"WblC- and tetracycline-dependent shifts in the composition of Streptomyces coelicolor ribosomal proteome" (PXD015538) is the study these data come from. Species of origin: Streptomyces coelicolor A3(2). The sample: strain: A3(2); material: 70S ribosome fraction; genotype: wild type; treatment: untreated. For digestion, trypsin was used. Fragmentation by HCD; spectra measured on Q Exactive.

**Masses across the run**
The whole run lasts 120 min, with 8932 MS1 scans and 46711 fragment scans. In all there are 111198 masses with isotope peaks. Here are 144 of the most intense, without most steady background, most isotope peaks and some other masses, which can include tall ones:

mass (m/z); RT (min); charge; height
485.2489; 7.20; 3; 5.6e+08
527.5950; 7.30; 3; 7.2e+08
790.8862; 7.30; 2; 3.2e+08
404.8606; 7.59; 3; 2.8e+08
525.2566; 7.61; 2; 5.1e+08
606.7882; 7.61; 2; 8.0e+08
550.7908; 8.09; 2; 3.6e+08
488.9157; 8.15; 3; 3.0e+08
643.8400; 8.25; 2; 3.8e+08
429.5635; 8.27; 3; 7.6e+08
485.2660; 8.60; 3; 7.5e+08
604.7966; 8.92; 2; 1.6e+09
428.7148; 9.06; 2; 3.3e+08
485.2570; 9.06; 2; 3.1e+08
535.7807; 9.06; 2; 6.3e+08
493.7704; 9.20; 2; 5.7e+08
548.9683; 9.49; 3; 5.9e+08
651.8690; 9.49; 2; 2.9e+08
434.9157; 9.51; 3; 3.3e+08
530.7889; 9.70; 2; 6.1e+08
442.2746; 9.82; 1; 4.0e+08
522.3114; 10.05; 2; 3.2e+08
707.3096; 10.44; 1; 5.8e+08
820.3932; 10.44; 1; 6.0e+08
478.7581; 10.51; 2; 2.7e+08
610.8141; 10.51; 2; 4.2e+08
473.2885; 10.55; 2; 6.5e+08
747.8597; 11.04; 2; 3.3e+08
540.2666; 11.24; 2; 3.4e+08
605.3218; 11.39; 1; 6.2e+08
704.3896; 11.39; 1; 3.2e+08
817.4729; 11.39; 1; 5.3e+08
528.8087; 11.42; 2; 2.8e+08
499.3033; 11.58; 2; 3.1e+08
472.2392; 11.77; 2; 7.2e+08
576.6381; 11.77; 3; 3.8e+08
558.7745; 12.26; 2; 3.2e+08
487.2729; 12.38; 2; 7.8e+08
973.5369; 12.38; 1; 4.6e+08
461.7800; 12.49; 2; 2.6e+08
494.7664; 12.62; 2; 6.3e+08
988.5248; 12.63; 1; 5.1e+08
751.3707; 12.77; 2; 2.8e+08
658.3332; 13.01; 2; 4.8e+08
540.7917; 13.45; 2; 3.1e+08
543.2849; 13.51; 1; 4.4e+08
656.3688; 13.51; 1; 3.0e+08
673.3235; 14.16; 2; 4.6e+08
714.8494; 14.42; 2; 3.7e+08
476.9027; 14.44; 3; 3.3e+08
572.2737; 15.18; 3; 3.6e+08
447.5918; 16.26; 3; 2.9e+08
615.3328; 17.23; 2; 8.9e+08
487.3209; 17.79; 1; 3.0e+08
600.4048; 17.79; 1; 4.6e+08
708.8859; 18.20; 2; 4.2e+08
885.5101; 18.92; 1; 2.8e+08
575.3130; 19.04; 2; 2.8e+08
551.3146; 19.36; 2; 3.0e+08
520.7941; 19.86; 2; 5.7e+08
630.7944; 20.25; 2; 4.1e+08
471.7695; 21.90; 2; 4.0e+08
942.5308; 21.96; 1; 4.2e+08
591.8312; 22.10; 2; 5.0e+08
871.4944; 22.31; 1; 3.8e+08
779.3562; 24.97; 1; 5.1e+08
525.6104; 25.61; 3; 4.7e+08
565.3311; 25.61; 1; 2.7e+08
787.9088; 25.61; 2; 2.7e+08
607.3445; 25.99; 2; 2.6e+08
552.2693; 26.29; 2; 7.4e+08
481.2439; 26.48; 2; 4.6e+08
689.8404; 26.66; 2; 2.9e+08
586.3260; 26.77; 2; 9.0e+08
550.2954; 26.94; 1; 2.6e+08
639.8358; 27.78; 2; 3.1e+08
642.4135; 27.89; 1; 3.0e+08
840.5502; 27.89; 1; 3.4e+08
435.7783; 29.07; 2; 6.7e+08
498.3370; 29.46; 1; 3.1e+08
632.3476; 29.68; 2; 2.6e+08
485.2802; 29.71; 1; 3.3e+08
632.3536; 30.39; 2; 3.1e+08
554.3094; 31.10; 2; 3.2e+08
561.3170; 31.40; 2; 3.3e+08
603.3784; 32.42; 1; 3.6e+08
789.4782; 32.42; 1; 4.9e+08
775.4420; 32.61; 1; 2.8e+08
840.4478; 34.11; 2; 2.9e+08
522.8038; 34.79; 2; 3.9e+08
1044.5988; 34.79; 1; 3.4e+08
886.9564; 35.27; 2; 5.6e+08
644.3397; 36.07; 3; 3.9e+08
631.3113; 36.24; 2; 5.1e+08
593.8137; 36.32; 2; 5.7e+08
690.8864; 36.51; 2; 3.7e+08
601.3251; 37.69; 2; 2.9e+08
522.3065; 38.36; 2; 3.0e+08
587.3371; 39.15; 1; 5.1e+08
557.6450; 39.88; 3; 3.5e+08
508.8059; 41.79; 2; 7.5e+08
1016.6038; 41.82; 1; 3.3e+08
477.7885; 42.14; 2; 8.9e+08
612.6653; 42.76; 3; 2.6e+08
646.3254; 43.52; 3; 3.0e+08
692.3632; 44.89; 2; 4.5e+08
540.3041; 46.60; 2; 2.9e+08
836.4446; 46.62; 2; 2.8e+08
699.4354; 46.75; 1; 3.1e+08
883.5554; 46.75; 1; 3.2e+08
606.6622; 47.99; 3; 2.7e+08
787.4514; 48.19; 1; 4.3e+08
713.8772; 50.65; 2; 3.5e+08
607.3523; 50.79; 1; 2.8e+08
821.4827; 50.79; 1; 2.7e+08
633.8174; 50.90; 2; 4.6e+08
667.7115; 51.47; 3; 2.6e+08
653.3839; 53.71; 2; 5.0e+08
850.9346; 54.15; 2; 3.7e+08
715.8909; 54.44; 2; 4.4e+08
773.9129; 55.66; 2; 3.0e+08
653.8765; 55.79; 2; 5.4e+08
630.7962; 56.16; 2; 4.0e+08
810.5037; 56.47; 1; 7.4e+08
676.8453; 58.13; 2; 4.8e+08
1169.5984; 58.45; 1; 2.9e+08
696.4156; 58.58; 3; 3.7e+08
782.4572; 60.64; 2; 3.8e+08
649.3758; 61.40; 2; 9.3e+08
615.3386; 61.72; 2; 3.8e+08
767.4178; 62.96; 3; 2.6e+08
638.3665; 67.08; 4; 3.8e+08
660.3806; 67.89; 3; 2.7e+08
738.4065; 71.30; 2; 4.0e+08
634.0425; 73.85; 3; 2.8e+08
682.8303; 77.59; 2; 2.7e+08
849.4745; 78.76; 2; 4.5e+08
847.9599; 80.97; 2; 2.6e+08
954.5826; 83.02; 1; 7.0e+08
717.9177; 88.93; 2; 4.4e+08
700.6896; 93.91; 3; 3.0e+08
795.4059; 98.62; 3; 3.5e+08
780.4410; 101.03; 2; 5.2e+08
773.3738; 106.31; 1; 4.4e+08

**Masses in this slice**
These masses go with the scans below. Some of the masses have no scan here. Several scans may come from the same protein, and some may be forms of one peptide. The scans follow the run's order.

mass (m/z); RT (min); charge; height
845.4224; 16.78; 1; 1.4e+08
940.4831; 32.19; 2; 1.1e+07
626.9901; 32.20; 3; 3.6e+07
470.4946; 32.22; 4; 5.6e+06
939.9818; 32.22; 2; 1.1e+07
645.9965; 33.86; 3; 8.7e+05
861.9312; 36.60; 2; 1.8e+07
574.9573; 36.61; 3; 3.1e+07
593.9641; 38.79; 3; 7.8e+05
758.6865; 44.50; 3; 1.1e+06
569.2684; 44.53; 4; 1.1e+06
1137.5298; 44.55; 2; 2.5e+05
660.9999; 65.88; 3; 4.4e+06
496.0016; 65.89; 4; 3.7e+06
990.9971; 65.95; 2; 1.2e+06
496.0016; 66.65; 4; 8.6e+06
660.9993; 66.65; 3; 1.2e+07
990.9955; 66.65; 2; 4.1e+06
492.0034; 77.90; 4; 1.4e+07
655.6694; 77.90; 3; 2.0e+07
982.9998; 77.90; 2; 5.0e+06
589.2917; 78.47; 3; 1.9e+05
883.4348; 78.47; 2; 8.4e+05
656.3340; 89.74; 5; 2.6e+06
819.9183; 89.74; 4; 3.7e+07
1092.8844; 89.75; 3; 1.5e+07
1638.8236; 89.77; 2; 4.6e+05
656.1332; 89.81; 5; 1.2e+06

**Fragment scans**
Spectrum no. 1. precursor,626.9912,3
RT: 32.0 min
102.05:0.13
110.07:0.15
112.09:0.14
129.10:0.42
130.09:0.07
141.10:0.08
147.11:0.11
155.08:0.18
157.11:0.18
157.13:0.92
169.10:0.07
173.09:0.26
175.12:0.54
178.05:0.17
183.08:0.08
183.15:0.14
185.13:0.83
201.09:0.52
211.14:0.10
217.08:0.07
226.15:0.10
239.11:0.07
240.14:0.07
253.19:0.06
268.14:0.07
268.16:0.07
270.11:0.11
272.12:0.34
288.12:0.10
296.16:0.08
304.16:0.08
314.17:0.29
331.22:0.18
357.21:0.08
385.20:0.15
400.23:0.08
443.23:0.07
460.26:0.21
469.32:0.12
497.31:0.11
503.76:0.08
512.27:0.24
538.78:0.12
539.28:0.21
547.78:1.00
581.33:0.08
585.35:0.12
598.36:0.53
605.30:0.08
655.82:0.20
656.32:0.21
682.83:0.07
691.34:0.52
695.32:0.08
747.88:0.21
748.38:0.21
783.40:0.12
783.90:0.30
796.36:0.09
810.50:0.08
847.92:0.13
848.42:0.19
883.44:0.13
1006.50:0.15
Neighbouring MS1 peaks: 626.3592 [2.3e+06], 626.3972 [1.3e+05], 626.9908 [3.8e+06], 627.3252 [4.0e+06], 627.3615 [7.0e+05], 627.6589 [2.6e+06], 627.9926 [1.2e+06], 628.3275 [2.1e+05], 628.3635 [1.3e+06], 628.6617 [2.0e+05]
Matches:
* LAEALATDAPLTHDERR (prob. 99%)
Assignments: 102.05 = E immonium, 110.07 = H immonium, 112.09 = R-NH3 immonium, 141.10 = int AP-CO, 155.08 = int AT-H2O, 157.11 = y1-H2O, 157.13 = a2, 169.10 = int AP, 173.09 = int AT, 175.12 = y1, 183.08 = int AE-H2O, 183.15 = int PL-CO, 185.13 = b2, 201.09 = int AE, 211.14 = int PL, 217.08 = int TD, 239.11 = int TH, 270.11 = int ATD-H2O, 272.12 = int AEA, 288.12 = int ATD, 296.16 = b3-H2O, 314.17 = b3, 331.22 = y2, 357.21 = a4, 385.20 = b4, 443.23 = y3-NH3, 460.26 = y3, 503.76 = y8-NH3 2+, 512.27 = y8 2+, 538.78 = y9-H2O 2+, 547.78 = y9 2+, 605.30 = y10 2+, 655.82 = y11 2+, 656.32 = y11 2+ isotope, 682.83 = y12-NH3 2+, 691.34 = y12 2+, 695.32 = y5-NH3, 747.88 = y13 2+, 748.38 = y13 2+ isotope, 783.40 = y14 2+, 796.36 = y6-NH3, 847.92 = y15 2+, 848.42 = y15 2+ isotope, 883.44 = y16 2+, 1006.50 = y8-NH3

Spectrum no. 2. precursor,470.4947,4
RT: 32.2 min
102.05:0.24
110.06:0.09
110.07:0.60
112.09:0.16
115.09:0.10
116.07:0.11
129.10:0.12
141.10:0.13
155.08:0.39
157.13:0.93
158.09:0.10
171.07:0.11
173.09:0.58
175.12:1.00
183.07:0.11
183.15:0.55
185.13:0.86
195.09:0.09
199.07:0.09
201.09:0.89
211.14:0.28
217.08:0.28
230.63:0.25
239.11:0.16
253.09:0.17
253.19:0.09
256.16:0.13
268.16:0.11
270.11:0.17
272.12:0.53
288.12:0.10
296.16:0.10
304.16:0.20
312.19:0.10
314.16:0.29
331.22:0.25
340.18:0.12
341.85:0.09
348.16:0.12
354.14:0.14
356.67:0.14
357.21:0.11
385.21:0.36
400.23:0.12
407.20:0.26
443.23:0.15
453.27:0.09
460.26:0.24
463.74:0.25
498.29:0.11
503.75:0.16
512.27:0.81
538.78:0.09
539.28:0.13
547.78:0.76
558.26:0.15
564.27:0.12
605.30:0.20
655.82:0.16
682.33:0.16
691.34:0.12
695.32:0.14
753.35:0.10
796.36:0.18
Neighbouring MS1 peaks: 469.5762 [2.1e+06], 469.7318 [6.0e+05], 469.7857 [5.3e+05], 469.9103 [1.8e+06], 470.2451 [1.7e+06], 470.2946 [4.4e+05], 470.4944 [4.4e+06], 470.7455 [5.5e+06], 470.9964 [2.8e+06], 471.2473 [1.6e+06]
The same neutral mass as scan 1, at another charge and at about the same time. The peaks in common include that scan's y1, y2, y3, y8 2+, y9 2+, y10 2+, y11 2+ and y12 2+.
Matches:
* LAEALATDAPLTHDERR (prob. 99%)
Assignments: 102.05 = E immonium, 110.07 = H immonium, 112.09 = R-NH3 immonium, 155.08 = int AT-H2O, 157.13 = a2, 158.09 = y1-NH3, 173.09 = int AT, 175.12 = y1, 183.07 = int AE-H2O, 183.15 = int PL-CO, 185.13 = b2, 199.07 = int TD-H2O, 201.09 = int AE, 211.14 = int PL, 217.08 = int TD, 230.63 = y3 2+, 239.11 = int TH, 253.09 = int HD, 256.16 = int ALA, 270.11 = int ATD-H2O, 272.12 = int AEA, 288.12 = int ATD, 296.16 = b3-H2O, 312.19 = int PLT, 314.16 = b3, 331.22 = y2, 341.85 = y8 3+, 348.16 = y5-NH3 2+, 354.14 = int THD, 356.67 = y5 2+, 357.21 = a4, 385.21 = b4, 407.20 = y6 2+, 443.23 = y3-NH3, 460.26 = y3, 463.74 = y7 2+, 498.29 = b5, 503.75 = y8-NH3 2+, 512.27 = y8 2+, 538.78 = y9-H2O 2+, 547.78 = y9 2+, 558.26 = y4-NH3, 564.27 = int PLTHD, 605.30 = y10 2+, 655.82 = y11 2+, 682.33 = y12-H2O 2+, 691.34 = y12 2+, 695.32 = y5-NH3, 796.36 = y6-NH3

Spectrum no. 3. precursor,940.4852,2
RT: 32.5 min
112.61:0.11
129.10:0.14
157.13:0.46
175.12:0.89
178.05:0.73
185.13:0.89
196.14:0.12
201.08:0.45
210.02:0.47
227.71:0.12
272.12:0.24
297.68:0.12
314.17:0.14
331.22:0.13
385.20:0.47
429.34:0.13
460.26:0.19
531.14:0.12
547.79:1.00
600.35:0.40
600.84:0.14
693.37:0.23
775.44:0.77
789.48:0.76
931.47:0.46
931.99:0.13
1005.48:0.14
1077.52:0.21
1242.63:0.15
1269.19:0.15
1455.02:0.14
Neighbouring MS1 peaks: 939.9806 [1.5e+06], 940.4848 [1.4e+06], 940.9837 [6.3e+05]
Matches:
* LAEALATDAPLTHDERR as its M+1 isotope (prob. 90%)
Assignments: 157.13 = a2, 175.12 = y1, 185.13 = b2, 201.08 = int AE, 272.12 = int AEA, 314.17 = b3, 331.22 = y2, 385.20 = b4, 460.26 = y3, 547.79 = y9 2+, 931.47 = precursor-NH3 2+

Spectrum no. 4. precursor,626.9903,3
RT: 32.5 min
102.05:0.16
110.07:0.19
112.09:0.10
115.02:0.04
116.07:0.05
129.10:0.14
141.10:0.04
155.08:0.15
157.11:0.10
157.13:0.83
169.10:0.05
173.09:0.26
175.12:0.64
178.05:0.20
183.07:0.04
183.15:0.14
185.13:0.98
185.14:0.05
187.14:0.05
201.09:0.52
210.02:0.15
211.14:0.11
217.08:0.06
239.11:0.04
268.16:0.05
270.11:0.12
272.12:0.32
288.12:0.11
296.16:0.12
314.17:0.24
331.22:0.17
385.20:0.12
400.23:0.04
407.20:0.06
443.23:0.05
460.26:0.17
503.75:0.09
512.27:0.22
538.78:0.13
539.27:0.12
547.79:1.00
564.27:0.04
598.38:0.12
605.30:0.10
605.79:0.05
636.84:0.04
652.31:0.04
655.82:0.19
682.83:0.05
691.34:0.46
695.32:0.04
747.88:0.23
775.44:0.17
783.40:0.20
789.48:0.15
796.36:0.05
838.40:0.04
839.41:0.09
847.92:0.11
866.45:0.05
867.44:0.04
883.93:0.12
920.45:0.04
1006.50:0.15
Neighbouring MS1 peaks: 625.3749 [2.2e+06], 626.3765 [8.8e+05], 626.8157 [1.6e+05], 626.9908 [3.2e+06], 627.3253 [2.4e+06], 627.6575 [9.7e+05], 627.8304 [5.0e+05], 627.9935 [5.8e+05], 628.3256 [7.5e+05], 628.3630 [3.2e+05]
The same neutral mass as scan 2, in a different charge state and at about the same time. Shared peaks include scan 2's y2, y3, y6 2+, y8 2+, y9 2+, y10 2+, y11 2+ and y12 2+.
Matches:
* LAEALATDAPLTHDERR (prob. 99%)
Assignments: 102.05 = E immonium, 110.07 = H immonium, 112.09 = R-NH3 immonium, 141.10 = int AP-CO, 155.08 = int AT-H2O, 157.11 = y1-H2O, 157.13 = a2, 169.10 = int AP, 173.09 = int AT, 175.12 = y1, 183.07 = int AE-H2O, 183.15 = int PL-CO, 185.13 = b2, 201.09 = int AE, 211.14 = int PL, 217.08 = int TD, 239.11 = int TH, 270.11 = int ATD-H2O, 272.12 = int AEA, 288.12 = int ATD, 296.16 = b3-H2O, 314.17 = b3, 331.22 = y2, 385.20 = b4, 407.20 = y6 2+, 443.23 = y3-NH3, 460.26 = y3, 503.75 = y8-NH3 2+, 512.27 = y8 2+, 538.78 = y9-H2O 2+, 539.27 = y9-NH3 2+, 547.79 = y9 2+, 564.27 = int PLTHD, 605.30 = y10 2+, 655.82 = y11 2+, 682.83 = y12-NH3 2+, 691.34 = y12 2+, 695.32 = y5-NH3, 747.88 = y13 2+, 783.40 = y14 2+, 796.36 = y6-NH3, 839.41 = y15-NH3 2+, 847.92 = y15 2+, 1006.50 = y8-NH3

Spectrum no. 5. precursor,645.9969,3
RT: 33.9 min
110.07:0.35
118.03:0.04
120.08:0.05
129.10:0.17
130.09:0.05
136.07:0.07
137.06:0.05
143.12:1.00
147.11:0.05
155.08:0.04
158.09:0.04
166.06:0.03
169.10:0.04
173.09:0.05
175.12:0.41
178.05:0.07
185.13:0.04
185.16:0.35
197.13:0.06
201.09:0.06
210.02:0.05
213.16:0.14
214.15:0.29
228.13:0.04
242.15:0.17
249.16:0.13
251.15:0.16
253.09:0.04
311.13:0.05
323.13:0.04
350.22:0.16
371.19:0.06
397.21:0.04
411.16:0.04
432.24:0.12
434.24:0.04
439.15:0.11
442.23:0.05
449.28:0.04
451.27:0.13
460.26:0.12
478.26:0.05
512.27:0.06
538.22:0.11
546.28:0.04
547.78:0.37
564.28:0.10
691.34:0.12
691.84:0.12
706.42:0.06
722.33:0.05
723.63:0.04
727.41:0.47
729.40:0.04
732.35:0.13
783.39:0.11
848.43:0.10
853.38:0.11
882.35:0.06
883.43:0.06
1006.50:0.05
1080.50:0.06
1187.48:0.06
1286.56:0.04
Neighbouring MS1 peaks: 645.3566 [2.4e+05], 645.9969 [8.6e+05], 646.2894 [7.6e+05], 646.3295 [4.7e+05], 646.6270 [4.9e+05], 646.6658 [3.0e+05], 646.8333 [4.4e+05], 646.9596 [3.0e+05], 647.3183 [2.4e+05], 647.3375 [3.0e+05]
Compared with scan 1, the neutral mass is about 57.02 Da heavier. Recurring here: scan 1's y1, y3, y8 2+, y9 2+, y12 2+, y14 2+ and y16 2+. Shifted by that mass: that scan's b2 to 242.15, b3 to 371.19, b4 to 442.23.
Matches:
* (cam)-LAEALATDAPLTHDERR (prob. 85%)
* none of these (prob. 15%)
Assignments: 110.07 = H immonium, 143.12 = a1, 155.08 = int AT-H2O, 158.09 = y1-NH3, 169.10 = int AP, 173.09 = int AT, 175.12 = y1, 185.13 = int AL, 201.09 = int AE, 214.15 = a2, 242.15 = b2, 253.09 = int HD, 371.19 = b3, 397.21 = int DAPL, 442.23 = b4, 460.26 = y3, 512.27 = y8 2+, 547.78 = y9 2+, 564.28 = int PLTHD, 691.34 = y12 2+, 691.84 = y12 2+ isotope, 727.41 = b7, 783.39 = y14 2+, 883.43 = y16 2+, 1006.50 = y8-NH3

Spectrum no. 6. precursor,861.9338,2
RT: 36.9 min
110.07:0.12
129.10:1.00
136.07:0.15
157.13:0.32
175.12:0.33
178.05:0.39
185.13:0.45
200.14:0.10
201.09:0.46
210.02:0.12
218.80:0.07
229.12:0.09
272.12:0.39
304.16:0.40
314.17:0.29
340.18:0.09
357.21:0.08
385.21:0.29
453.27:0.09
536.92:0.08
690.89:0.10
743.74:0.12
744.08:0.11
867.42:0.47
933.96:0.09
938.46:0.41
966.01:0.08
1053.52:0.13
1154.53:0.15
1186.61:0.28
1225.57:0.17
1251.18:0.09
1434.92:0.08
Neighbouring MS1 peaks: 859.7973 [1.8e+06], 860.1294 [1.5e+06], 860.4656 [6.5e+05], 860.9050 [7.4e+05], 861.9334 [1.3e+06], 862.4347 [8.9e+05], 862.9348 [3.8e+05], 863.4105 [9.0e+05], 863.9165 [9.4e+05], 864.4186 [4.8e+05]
Compared with scan 4, this peptide measures about 156.10 Da lighter. Shared peaks include scan 4's b2, b3, b4 and y1. Moved by the same mass: that scan's y3 to 304.16 (y2 here).
Matches:
* LAEALATDAPLTHDER (prob. 99%)
Assignments: 110.07 = H immonium, 157.13 = a2, 175.12 = y1, 185.13 = b2, 201.09 = int AE, 272.12 = int AEA, 304.16 = y2, 314.17 = b3, 357.21 = a4, 385.21 = b4, 867.42 = y7, 938.46 = y8, 1154.53 = y10, 1225.57 = y11

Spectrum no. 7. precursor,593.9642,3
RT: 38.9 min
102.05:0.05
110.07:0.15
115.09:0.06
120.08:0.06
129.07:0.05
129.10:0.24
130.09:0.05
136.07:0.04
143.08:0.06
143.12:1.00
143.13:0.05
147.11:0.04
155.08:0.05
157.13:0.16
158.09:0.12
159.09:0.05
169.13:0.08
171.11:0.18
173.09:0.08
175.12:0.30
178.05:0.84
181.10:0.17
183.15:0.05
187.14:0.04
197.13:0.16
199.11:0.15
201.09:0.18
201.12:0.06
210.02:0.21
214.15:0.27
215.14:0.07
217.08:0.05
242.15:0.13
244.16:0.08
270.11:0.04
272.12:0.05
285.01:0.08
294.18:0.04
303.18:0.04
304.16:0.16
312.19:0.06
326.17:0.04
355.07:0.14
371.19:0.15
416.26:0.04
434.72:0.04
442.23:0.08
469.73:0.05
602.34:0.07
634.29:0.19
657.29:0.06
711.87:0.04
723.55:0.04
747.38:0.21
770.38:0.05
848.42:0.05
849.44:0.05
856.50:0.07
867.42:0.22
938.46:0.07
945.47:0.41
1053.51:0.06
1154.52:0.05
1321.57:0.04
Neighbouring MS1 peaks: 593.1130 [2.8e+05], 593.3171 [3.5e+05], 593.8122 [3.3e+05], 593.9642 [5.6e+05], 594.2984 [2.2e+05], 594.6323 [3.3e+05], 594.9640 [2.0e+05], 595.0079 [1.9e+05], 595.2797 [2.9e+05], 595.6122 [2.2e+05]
Compared with scan 6, this peptide measures about 57.02 Da heavier. Shared peaks include that scan's y1, y2, y7, y8 and y10. Moved by the same mass: scan 6's b2 to 242.15, b3 to 371.19, b4 to 442.23.
Matches:
* (cam)-LAEALATDAPLTHDER (prob. 90%)
Assignments: 102.05 = E immonium, 110.07 = H immonium, 143.12 = a1, 158.09 = y1-NH3, 171.11 = b1, 175.12 = y1, 214.15 = a2, 242.15 = b2, 272.12 = int AEA, 294.18 = int PLT-H2O, 304.16 = y2, 312.19 = int PLT, 371.19 = b3, 442.23 = b4, 469.73 = y8 2+, 657.29 = y5, 770.38 = y6, 867.42 = y7, 938.46 = y8, 1154.52 = y10

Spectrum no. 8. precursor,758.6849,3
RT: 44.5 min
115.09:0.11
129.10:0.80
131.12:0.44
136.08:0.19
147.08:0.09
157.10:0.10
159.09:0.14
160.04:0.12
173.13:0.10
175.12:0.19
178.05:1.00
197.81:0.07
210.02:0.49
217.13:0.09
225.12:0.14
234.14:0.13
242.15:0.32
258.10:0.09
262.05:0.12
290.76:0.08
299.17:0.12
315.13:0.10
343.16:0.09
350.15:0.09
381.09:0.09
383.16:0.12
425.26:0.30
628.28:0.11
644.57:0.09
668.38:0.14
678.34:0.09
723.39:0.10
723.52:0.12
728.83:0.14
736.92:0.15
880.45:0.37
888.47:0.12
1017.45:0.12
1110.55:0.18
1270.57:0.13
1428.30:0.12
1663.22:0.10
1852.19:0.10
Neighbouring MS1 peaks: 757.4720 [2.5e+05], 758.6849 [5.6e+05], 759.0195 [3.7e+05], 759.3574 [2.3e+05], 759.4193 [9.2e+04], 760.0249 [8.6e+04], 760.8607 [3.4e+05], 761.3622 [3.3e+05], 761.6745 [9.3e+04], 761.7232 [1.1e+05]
Matches:
* LQGVDAAYWC(cam)ETPDKN(deam)HLR (prob. 95%)
Assignments: 136.08 = Y immonium, 159.09 = W immonium, 175.12 = y1, 225.12 = b2-NH3, 242.15 = b2, 258.10 = int DAA, 299.17 = b3, 343.16 = int GVDA, 425.26 = y3, 668.38 = y5, 728.83 = y11 2+, 880.45 = y7, 1110.55 = y9, 1270.57 = y10

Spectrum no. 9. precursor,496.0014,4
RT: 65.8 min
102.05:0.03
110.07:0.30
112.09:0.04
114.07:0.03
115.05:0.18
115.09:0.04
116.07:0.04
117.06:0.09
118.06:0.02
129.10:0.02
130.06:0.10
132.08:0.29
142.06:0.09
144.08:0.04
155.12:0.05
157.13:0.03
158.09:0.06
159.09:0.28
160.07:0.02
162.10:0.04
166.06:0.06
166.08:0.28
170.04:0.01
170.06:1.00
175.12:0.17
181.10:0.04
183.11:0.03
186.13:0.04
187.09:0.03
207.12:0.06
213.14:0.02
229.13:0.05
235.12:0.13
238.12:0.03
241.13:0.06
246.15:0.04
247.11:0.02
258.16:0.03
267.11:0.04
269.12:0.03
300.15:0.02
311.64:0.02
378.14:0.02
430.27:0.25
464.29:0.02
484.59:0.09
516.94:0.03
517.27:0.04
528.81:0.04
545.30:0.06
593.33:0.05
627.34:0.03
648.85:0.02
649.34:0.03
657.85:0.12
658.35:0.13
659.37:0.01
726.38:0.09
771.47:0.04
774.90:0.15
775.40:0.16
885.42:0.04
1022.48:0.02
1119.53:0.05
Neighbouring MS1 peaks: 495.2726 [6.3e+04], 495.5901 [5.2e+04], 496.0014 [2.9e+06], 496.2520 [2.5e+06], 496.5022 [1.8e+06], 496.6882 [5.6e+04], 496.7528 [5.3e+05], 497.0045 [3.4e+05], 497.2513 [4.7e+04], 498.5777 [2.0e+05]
Matches:
* WVM(ox)PHEEERLLDALAR (prob. 99%)
Assignments: 102.05 = E immonium, 110.07 = H immonium, 112.09 = R-NH3 immonium, 158.09 = y1-NH3, 159.09 = W immonium, 175.12 = y1, 229.13 = y2-NH3, 246.15 = y2, 258.16 = a2, 430.27 = y4, 464.29 = y8 2+, 484.59 = y12 3+, 516.94 = y13 3+, 517.27 = y13 3+ isotope, 528.81 = y9 2+, 545.30 = y5, 593.33 = y10 2+, 648.85 = y11-H2O 2+, 649.34 = y11-NH3 2+, 657.85 = y11 2+, 658.35 = y11 2+ isotope, 726.38 = y12 2+, 771.47 = y7, 774.90 = y13 2+, 775.40 = y13 2+ isotope

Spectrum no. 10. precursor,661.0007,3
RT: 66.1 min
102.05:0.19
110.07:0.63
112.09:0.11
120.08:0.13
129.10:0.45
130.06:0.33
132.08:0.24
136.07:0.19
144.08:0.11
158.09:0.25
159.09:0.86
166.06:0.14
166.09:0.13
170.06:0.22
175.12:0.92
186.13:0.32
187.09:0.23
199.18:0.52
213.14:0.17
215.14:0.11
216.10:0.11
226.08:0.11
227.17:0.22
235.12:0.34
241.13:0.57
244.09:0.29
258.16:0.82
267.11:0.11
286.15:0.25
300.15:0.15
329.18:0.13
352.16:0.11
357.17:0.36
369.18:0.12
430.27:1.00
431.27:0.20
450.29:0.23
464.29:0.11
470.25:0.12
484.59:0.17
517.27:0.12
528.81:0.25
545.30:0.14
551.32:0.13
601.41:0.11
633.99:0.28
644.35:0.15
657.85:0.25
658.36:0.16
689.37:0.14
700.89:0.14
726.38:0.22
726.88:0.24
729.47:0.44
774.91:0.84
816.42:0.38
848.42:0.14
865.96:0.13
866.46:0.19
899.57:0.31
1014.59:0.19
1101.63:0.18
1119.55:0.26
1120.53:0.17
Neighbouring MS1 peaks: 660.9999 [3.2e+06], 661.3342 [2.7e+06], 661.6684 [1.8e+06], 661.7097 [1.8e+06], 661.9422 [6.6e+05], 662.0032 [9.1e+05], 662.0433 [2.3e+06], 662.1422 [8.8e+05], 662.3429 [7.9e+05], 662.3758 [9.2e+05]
Same neutral mass as scan 9, in a different charge state and at about the same time. The peaks in common include scan 9's y1, y4, y5, y8 2+, y9 2+, y11 2+, y12 2+ and y13 2+.
Matches:
* WVM(ox)PHEEERLLDALAR (prob. 99%)
Assignments: 102.05 = E immonium, 110.07 = H immonium, 112.09 = R-NH3 immonium, 158.09 = y1-NH3, 159.09 = W immonium, 175.12 = y1, 258.16 = a2, 286.15 = b2, 430.27 = y4, 464.29 = y8 2+, 528.81 = y9 2+, 545.30 = y5, 657.85 = y11 2+, 726.38 = y12 2+, 726.88 = y12 2+ isotope, 774.91 = y13 2+, 816.42 = y14-CH4SO 2+, 848.42 = y14 2+

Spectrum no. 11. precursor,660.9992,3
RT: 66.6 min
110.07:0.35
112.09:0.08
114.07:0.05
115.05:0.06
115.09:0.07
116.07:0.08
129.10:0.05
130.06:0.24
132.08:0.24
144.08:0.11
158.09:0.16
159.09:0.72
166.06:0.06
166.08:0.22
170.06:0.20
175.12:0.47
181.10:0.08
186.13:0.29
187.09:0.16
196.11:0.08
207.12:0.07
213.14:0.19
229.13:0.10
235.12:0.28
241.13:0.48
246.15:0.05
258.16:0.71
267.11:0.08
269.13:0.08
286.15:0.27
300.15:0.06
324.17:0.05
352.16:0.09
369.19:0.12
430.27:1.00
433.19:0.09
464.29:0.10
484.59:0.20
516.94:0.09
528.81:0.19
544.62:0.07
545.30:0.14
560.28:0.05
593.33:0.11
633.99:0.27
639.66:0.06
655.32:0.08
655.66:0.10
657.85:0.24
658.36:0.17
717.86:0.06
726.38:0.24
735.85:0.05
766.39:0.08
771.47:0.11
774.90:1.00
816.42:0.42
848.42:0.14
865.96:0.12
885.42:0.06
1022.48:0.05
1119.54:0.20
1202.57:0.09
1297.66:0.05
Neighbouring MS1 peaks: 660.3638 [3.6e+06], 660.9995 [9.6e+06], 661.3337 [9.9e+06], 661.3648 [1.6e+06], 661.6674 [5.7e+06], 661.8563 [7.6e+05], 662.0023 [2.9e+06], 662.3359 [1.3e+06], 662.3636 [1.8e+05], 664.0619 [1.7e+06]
The same neutral mass as scan 9, in a different charge state. Shared peaks include scan 9's y7, y8 2+, y9 2+, y10 2+, y11 2+, y12 2+, y13 2+ and y13 3+.
Matches:
* WVM(ox)PHEEERLLDALAR (prob. 99%)
Assignments: 110.07 = H immonium, 112.09 = R-NH3 immonium, 158.09 = y1-NH3, 159.09 = W immonium, 175.12 = y1, 207.12 = int PH-CO, 229.13 = y2-NH3, 235.12 = int PH, 246.15 = y2, 258.16 = a2, 267.11 = int HE, 286.15 = b2, 369.19 = b3-CH4SO, 430.27 = y4, 433.19 = b3, 464.29 = y8 2+, 516.94 = y13 3+, 528.81 = y9 2+, 545.30 = y5, 593.33 = y10 2+, 639.66 = precursor-CH4SO 3+, 655.32 = precursor-NH3 3+, 655.66 = precursor-NH3 3+ isotope, 657.85 = y11 2+, 717.86 = y12-NH3 2+, 726.38 = y12 2+, 766.39 = y13-NH3 2+, 771.47 = y7, 774.90 = y13 2+, 816.42 = y14-CH4SO 2+, 848.42 = y14 2+, 1297.66 = y11-NH3

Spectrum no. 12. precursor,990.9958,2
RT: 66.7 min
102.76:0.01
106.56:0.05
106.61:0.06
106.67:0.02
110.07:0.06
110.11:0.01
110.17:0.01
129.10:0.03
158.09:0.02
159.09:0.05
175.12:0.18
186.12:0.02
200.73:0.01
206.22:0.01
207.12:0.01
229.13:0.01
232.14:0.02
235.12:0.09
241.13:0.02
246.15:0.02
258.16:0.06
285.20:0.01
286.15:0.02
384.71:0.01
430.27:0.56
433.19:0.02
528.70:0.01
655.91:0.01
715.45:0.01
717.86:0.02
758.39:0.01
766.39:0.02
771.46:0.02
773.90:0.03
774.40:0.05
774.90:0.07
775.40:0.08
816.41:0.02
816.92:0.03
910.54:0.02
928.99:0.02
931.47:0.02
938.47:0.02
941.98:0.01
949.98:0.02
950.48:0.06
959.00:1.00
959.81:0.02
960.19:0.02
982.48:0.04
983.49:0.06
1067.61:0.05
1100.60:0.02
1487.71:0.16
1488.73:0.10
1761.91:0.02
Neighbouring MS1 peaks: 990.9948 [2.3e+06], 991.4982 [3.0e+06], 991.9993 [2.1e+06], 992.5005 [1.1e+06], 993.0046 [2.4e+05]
Same neutral mass as scan 9, in a different charge state. Shared peaks include that scan's y1, y2, y4, y7 and y13 2+.
Matches:
* WVM(ox)PHEEERLLDALAR (prob. 90%)
Assignments: 110.07 = H immonium, 158.09 = y1-NH3, 159.09 = W immonium, 175.12 = y1, 229.13 = y2-NH3, 246.15 = y2, 258.16 = a2, 286.15 = b2, 430.27 = y4, 433.19 = b3, 717.86 = y12-NH3 2+, 766.39 = y13-NH3 2+, 771.46 = y7, 774.90 = y13 2+, 775.40 = y13 2+ isotope, 910.54 = y8-NH3, 959.00 = precursor-CH4SO 2+, 982.48 = precursor-NH3 2+, 1487.71 = b12-CH4SO

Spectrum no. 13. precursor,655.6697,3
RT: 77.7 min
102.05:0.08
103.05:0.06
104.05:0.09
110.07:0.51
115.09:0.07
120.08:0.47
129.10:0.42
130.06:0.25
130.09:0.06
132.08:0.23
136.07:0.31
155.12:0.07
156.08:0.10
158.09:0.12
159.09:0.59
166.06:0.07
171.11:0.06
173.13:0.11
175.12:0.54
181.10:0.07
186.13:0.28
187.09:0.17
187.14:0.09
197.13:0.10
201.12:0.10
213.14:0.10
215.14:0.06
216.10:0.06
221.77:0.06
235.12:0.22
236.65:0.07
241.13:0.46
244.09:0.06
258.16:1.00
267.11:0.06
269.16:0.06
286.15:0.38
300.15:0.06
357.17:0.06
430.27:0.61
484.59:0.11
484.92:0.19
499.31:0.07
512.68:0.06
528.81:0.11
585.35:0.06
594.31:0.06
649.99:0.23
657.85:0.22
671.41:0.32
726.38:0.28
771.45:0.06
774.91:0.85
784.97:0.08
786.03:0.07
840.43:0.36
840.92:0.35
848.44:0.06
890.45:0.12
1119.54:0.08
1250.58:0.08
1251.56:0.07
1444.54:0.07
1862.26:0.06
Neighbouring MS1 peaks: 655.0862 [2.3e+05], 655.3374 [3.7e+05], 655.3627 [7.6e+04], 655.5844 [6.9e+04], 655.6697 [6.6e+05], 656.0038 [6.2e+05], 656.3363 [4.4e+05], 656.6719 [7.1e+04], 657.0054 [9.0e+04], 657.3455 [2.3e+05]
Relative to scan 11, the neutral mass is about 15.99 Da lighter. Shared peaks include that scan's b2, y1, y4, y9 2+, y11 2+, y12 2+ and y13 2+. Moved by the same mass, divided by the ion's charge: scan 11's y14 2+ to 840.43.
Matches:
* WVMPHEEERLLDALAR (prob. 90%)
Assignments: 102.05 = E immonium, 104.05 = M immonium, 110.07 = H immonium, 158.09 = y1-NH3, 159.09 = W immonium, 175.12 = y1, 235.12 = int PH, 258.16 = a2, 267.11 = int HE, 286.15 = b2, 430.27 = y4, 528.81 = y9 2+, 649.99 = precursor-NH3 3+, 657.85 = y11 2+, 726.38 = y12 2+, 774.91 = y13 2+, 840.43 = y14 2+

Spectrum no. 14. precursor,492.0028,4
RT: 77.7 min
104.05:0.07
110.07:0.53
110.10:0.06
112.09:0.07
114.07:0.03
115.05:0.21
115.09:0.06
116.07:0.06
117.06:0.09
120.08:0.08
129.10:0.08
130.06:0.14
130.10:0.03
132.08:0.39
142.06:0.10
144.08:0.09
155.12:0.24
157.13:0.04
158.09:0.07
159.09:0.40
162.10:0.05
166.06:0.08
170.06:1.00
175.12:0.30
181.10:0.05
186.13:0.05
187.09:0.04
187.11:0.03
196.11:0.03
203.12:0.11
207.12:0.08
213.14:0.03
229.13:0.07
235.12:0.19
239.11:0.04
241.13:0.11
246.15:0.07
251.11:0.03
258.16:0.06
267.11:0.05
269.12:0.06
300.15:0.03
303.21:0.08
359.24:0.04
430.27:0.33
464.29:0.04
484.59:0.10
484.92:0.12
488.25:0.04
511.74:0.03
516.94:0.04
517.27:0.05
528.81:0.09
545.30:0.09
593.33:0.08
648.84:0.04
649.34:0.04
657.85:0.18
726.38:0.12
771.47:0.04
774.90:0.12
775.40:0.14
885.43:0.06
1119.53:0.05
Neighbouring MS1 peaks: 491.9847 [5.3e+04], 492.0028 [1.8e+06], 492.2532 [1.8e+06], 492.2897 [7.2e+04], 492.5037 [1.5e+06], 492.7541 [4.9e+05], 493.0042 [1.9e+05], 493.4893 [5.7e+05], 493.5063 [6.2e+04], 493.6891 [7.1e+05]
Same neutral mass as scan 13, at another charge and at about the same time. The peaks in common include that scan's y1, y4, y9 2+, y11 2+, y12 2+ and y13 2+.
Matches:
* WVMPHEEERLLDALAR (prob. 99%)
Assignments: 104.05 = M immonium, 110.07 = H immonium, 112.09 = R-NH3 immonium, 158.09 = y1-NH3, 159.09 = W immonium, 175.12 = y1, 229.13 = y2-NH3, 246.15 = y2, 258.16 = a2, 300.15 = int LDA, 359.24 = y3, 430.27 = y4, 464.29 = y8 2+, 484.59 = y12 3+, 484.92 = y12 3+ isotope, 516.94 = y13 3+, 517.27 = y13 3+ isotope, 528.81 = y9 2+, 545.30 = y5, 593.33 = y10 2+, 648.84 = y11-H2O 2+, 649.34 = y11-H2O 2+ isotope, 657.85 = y11 2+, 726.38 = y12 2+, 771.47 = y7, 774.90 = y13 2+, 775.40 = y13 2+ isotope

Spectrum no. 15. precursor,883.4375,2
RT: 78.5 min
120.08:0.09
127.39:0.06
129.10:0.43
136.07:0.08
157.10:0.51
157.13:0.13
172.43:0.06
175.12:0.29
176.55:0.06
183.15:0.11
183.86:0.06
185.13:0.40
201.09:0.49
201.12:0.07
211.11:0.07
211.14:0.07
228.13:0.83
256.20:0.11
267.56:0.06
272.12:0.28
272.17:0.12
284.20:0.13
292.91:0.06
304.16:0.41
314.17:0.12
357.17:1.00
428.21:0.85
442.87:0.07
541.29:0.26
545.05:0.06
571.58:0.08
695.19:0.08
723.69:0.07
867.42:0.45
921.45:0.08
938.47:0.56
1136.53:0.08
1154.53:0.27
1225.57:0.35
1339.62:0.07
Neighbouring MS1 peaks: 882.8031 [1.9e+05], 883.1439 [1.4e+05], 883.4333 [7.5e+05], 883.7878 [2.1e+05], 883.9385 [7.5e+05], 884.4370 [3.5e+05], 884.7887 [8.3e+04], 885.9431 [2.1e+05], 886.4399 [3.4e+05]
Against scan 7, the neutral mass is about 14.01 Da lighter. Shared peaks include scan 7's y1, y2, y7, y8 and y10. Shifted by that mass: scan 7's b2 to 228.13, b3 to 357.17, b4 to 428.21.
Matches:
* (carb)-LAEALATDAPLTHDER (prob. 90%)
Assignments: 129.10 = a1, 157.10 = b1, 157.13 = int AL-CO, 175.12 = y1, 183.15 = int PL-CO, 185.13 = int AL, 201.09 = int AE, 211.14 = int PL, 228.13 = b2, 272.12 = int AEA, 304.16 = y2, 314.17 = int EAL, 357.17 = b3, 428.21 = b4, 541.29 = b5, 867.42 = y7, 938.47 = y8, 1136.53 = y10-H2O, 1154.53 = y10, 1225.57 = y11

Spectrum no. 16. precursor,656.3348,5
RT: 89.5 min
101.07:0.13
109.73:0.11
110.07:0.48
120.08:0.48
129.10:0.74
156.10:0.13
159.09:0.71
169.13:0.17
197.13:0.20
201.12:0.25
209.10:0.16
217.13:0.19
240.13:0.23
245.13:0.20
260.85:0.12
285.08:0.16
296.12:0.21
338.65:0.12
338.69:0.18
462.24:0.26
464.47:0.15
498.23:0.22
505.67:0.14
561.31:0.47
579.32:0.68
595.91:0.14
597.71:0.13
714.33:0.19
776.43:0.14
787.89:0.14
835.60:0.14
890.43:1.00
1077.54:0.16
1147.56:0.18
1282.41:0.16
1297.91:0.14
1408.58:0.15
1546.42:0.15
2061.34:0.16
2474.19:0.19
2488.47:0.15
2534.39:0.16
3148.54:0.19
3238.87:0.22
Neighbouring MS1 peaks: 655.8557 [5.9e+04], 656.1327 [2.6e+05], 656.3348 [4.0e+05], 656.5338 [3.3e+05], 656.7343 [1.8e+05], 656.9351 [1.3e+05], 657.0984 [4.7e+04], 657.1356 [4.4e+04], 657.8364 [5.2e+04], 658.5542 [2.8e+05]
Matches:
* AHGLTVPVWDLPSEVTAQDIEKPAAEFAER as its M+1 isotope (prob. 60%)
* none of these (prob. 40%)
Assignments: 101.07 = Q immonium, 110.07 = H immonium, 120.08 = F immonium, 159.09 = W immonium, 169.13 = int VP-CO, 197.13 = int VP, 201.12 = int TV, 209.10 = b2, 240.13 = int PAA, 338.69 = b7 2+, 462.24 = b5-H2O, 498.23 = int PVWD, 561.31 = b6-H2O, 579.32 = b6, 787.89 = y14 2+, 890.43 = y8, 1147.56 = y10

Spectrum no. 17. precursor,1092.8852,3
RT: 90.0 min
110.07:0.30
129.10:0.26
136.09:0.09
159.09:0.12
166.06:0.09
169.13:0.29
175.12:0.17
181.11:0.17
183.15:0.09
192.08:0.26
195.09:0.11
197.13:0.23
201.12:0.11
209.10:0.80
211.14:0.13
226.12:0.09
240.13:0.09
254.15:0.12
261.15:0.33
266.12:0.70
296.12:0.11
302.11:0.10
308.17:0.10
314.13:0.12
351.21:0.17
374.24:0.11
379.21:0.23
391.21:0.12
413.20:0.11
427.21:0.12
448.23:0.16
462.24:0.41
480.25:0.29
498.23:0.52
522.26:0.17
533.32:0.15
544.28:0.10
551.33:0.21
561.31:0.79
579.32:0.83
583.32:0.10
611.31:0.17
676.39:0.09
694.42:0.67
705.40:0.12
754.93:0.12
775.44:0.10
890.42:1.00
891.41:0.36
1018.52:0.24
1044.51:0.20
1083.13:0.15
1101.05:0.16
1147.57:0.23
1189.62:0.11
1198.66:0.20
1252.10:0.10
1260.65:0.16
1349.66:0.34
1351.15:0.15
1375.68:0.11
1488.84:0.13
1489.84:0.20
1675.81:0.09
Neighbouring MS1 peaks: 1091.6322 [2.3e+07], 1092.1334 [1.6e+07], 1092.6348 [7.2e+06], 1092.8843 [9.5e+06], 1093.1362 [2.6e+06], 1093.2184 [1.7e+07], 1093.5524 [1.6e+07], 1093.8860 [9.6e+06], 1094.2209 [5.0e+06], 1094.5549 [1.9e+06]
Matches:
* AHGLTVPVWDLPSEVTAQDIEKPAAEFAER (prob. 99%)
Assignments: 110.07 = H immonium, 159.09 = W immonium, 169.13 = int VP-CO, 175.12 = y1, 181.11 = a2, 183.15 = int LP-CO, 195.09 = int HG, 197.13 = int VP, 201.12 = int TV, 209.10 = b2, 211.14 = int LP, 240.13 = int PAA, 266.12 = b3, 296.12 = int PSE-H2O, 302.11 = int WD, 308.17 = int HGL, 314.13 = int PSE, 351.21 = a4, 379.21 = b4, 413.20 = int DLPS, 462.24 = b5-H2O, 480.25 = b5, 498.23 = int PVWD, 522.26 = y4, 551.33 = a6, 561.31 = b6-H2O, 579.32 = b6, 611.31 = int PVWDL, 775.44 = b8, 890.42 = y8, 1018.52 = y9, 1044.51 = y19 2+, 1101.05 = y20 2+, 1147.57 = y10, 1189.62 = b11, 1260.65 = y11, 1349.66 = y24 2+, 1375.68 = y12, 1675.81 = y15

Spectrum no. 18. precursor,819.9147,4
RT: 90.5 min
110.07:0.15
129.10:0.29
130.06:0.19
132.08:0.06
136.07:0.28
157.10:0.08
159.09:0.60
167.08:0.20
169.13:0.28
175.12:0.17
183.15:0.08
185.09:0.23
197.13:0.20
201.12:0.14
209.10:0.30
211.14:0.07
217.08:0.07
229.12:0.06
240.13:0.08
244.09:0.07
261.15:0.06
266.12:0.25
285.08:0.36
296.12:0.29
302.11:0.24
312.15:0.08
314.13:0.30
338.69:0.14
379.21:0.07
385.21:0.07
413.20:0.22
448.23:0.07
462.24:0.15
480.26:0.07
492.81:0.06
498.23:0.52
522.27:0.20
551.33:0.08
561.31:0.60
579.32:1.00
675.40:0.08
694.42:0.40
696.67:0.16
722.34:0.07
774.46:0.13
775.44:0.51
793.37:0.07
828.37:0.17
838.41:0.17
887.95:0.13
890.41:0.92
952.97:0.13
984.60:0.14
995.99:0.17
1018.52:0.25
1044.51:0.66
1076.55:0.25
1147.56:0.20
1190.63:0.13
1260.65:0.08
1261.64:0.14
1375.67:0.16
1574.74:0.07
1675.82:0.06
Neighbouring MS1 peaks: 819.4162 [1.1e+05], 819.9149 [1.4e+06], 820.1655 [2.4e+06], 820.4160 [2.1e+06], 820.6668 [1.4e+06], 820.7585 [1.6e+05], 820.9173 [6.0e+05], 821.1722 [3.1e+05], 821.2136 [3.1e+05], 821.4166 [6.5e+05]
The same neutral mass as scan 17, in a different charge state and at about the same time. The peaks in common include scan 17's y1, y4, y9, y10, y11, y12, y15 and y19 2+.
Matches:
* AHGLTVPVWDLPSEVTAQDIEKPAAEFAER (prob. 99%)
Assignments: 110.07 = H immonium, 157.10 = int PS-CO, 159.09 = W immonium, 167.08 = int PS-H2O, 169.13 = int VP-CO, 175.12 = y1, 183.15 = int LP-CO, 185.09 = int PS, 197.13 = int VP, 201.12 = int TV, 209.10 = b2, 211.14 = int LP, 217.08 = int SE, 229.12 = int DL, 240.13 = int PAA, 244.09 = int QD, 266.12 = b3, 296.12 = int PSE-H2O, 302.11 = int WD, 314.13 = int PSE, 338.69 = b7 2+, 379.21 = b4, 413.20 = int DLPS, 462.24 = b5-H2O, 480.26 = b5, 498.23 = int PVWD, 522.27 = y4, 551.33 = a6, 561.31 = b6-H2O, 579.32 = b6, 696.67 = y19 3+, 722.34 = y6, 775.44 = b8, 793.37 = y7, 838.41 = y15 2+, 887.95 = y16 2+, 995.99 = y18 2+, 1018.52 = y9, 1044.51 = y19 2+, 1076.55 = b10, 1147.56 = y10, 1260.65 = y11, 1375.67 = y12, 1675.82 = y15

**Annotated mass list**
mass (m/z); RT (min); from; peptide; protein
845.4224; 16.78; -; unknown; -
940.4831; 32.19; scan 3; LAEALATDAPLTHDERR as its M+1 isotope; DUF5926 domain-containing protein (Q93J33)
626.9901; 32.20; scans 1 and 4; LAEALATDAPLTHDERR; DUF5926 domain-containing protein (Q93J33)
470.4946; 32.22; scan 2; LAEALATDAPLTHDERR; DUF5926 domain-containing protein (Q93J33)
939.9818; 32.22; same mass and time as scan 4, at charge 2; LAEALATDAPLTHDERR; DUF5926 domain-containing protein (Q93J33)
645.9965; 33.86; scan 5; (cam)-LAEALATDAPLTHDERR; DUF5926 domain-containing protein (Q93J33)
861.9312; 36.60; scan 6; LAEALATDAPLTHDER; DUF5926 domain-containing protein (Q93J33)
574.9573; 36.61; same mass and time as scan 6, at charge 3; LAEALATDAPLTHDER; DUF5926 domain-containing protein (Q93J33)
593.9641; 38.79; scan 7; (cam)-LAEALATDAPLTHDER; DUF5926 domain-containing protein (Q93J33)
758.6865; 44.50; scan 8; LQGVDAAYWC(cam)ETPDKN(deam)HLR; DUF5926 domain-containing protein (Q93J33)
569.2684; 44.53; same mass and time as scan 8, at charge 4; LQGVDAAYWC(cam)ETPDKN(deam)HLR; DUF5926 domain-containing protein (Q93J33)
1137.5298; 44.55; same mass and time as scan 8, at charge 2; LQGVDAAYWC(cam)ETPDKN(deam)HLR; DUF5926 domain-containing protein (Q93J33)
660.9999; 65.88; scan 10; WVM(ox)PHEEERLLDALAR; DUF5926 domain-containing protein (Q93J33)
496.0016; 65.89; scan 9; WVM(ox)PHEEERLLDALAR; DUF5926 domain-containing protein (Q93J33)
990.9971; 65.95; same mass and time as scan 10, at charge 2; WVM(ox)PHEEERLLDALAR; DUF5926 domain-containing protein (Q93J33)
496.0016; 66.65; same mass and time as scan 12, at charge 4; WVM(ox)PHEEERLLDALAR; DUF5926 domain-containing protein (Q93J33)
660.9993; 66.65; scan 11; WVM(ox)PHEEERLLDALAR; DUF5926 domain-containing protein (Q93J33)
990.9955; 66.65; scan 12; WVM(ox)PHEEERLLDALAR; DUF5926 domain-containing protein (Q93J33)
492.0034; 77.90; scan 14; WVMPHEEERLLDALAR; DUF5926 domain-containing protein (Q93J33)
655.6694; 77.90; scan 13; WVMPHEEERLLDALAR; DUF5926 domain-containing protein (Q93J33)
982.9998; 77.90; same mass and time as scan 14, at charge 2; WVMPHEEERLLDALAR; DUF5926 domain-containing protein (Q93J33)
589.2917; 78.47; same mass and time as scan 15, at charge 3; (carb)-LAEALATDAPLTHDER; DUF5926 domain-containing protein (Q93J33)
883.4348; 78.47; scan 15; (carb)-LAEALATDAPLTHDER; DUF5926 domain-containing protein (Q93J33)
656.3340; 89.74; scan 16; AHGLTVPVWDLPSEVTAQDIEKPAAEFAER as its M+1 isotope (uncertain); DUF5926 domain-containing protein (Q93J33), if the peptide is right
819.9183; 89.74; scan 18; AHGLTVPVWDLPSEVTAQDIEKPAAEFAER; DUF5926 domain-containing protein (Q93J33)
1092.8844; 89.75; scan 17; AHGLTVPVWDLPSEVTAQDIEKPAAEFAER; DUF5926 domain-containing protein (Q93J33)
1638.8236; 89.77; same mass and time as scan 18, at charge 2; AHGLTVPVWDLPSEVTAQDIEKPAAEFAER; DUF5926 domain-containing protein (Q93J33)
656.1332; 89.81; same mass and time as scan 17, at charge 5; AHGLTVPVWDLPSEVTAQDIEKPAAEFAER; DUF5926 domain-containing protein (Q93J33)

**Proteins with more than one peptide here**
- Scans 1, 2, 3, 4, 5, 6, 7, 8, 9, 10, 11, 12, 13, 14, 15, 17 and 18: 5 peptides of DUF5926 domain-containing protein (SCO3974, Q93J33). These scans cover residues 207-241 and 262-308 of its 321 residues. Scan 16 may belong here too.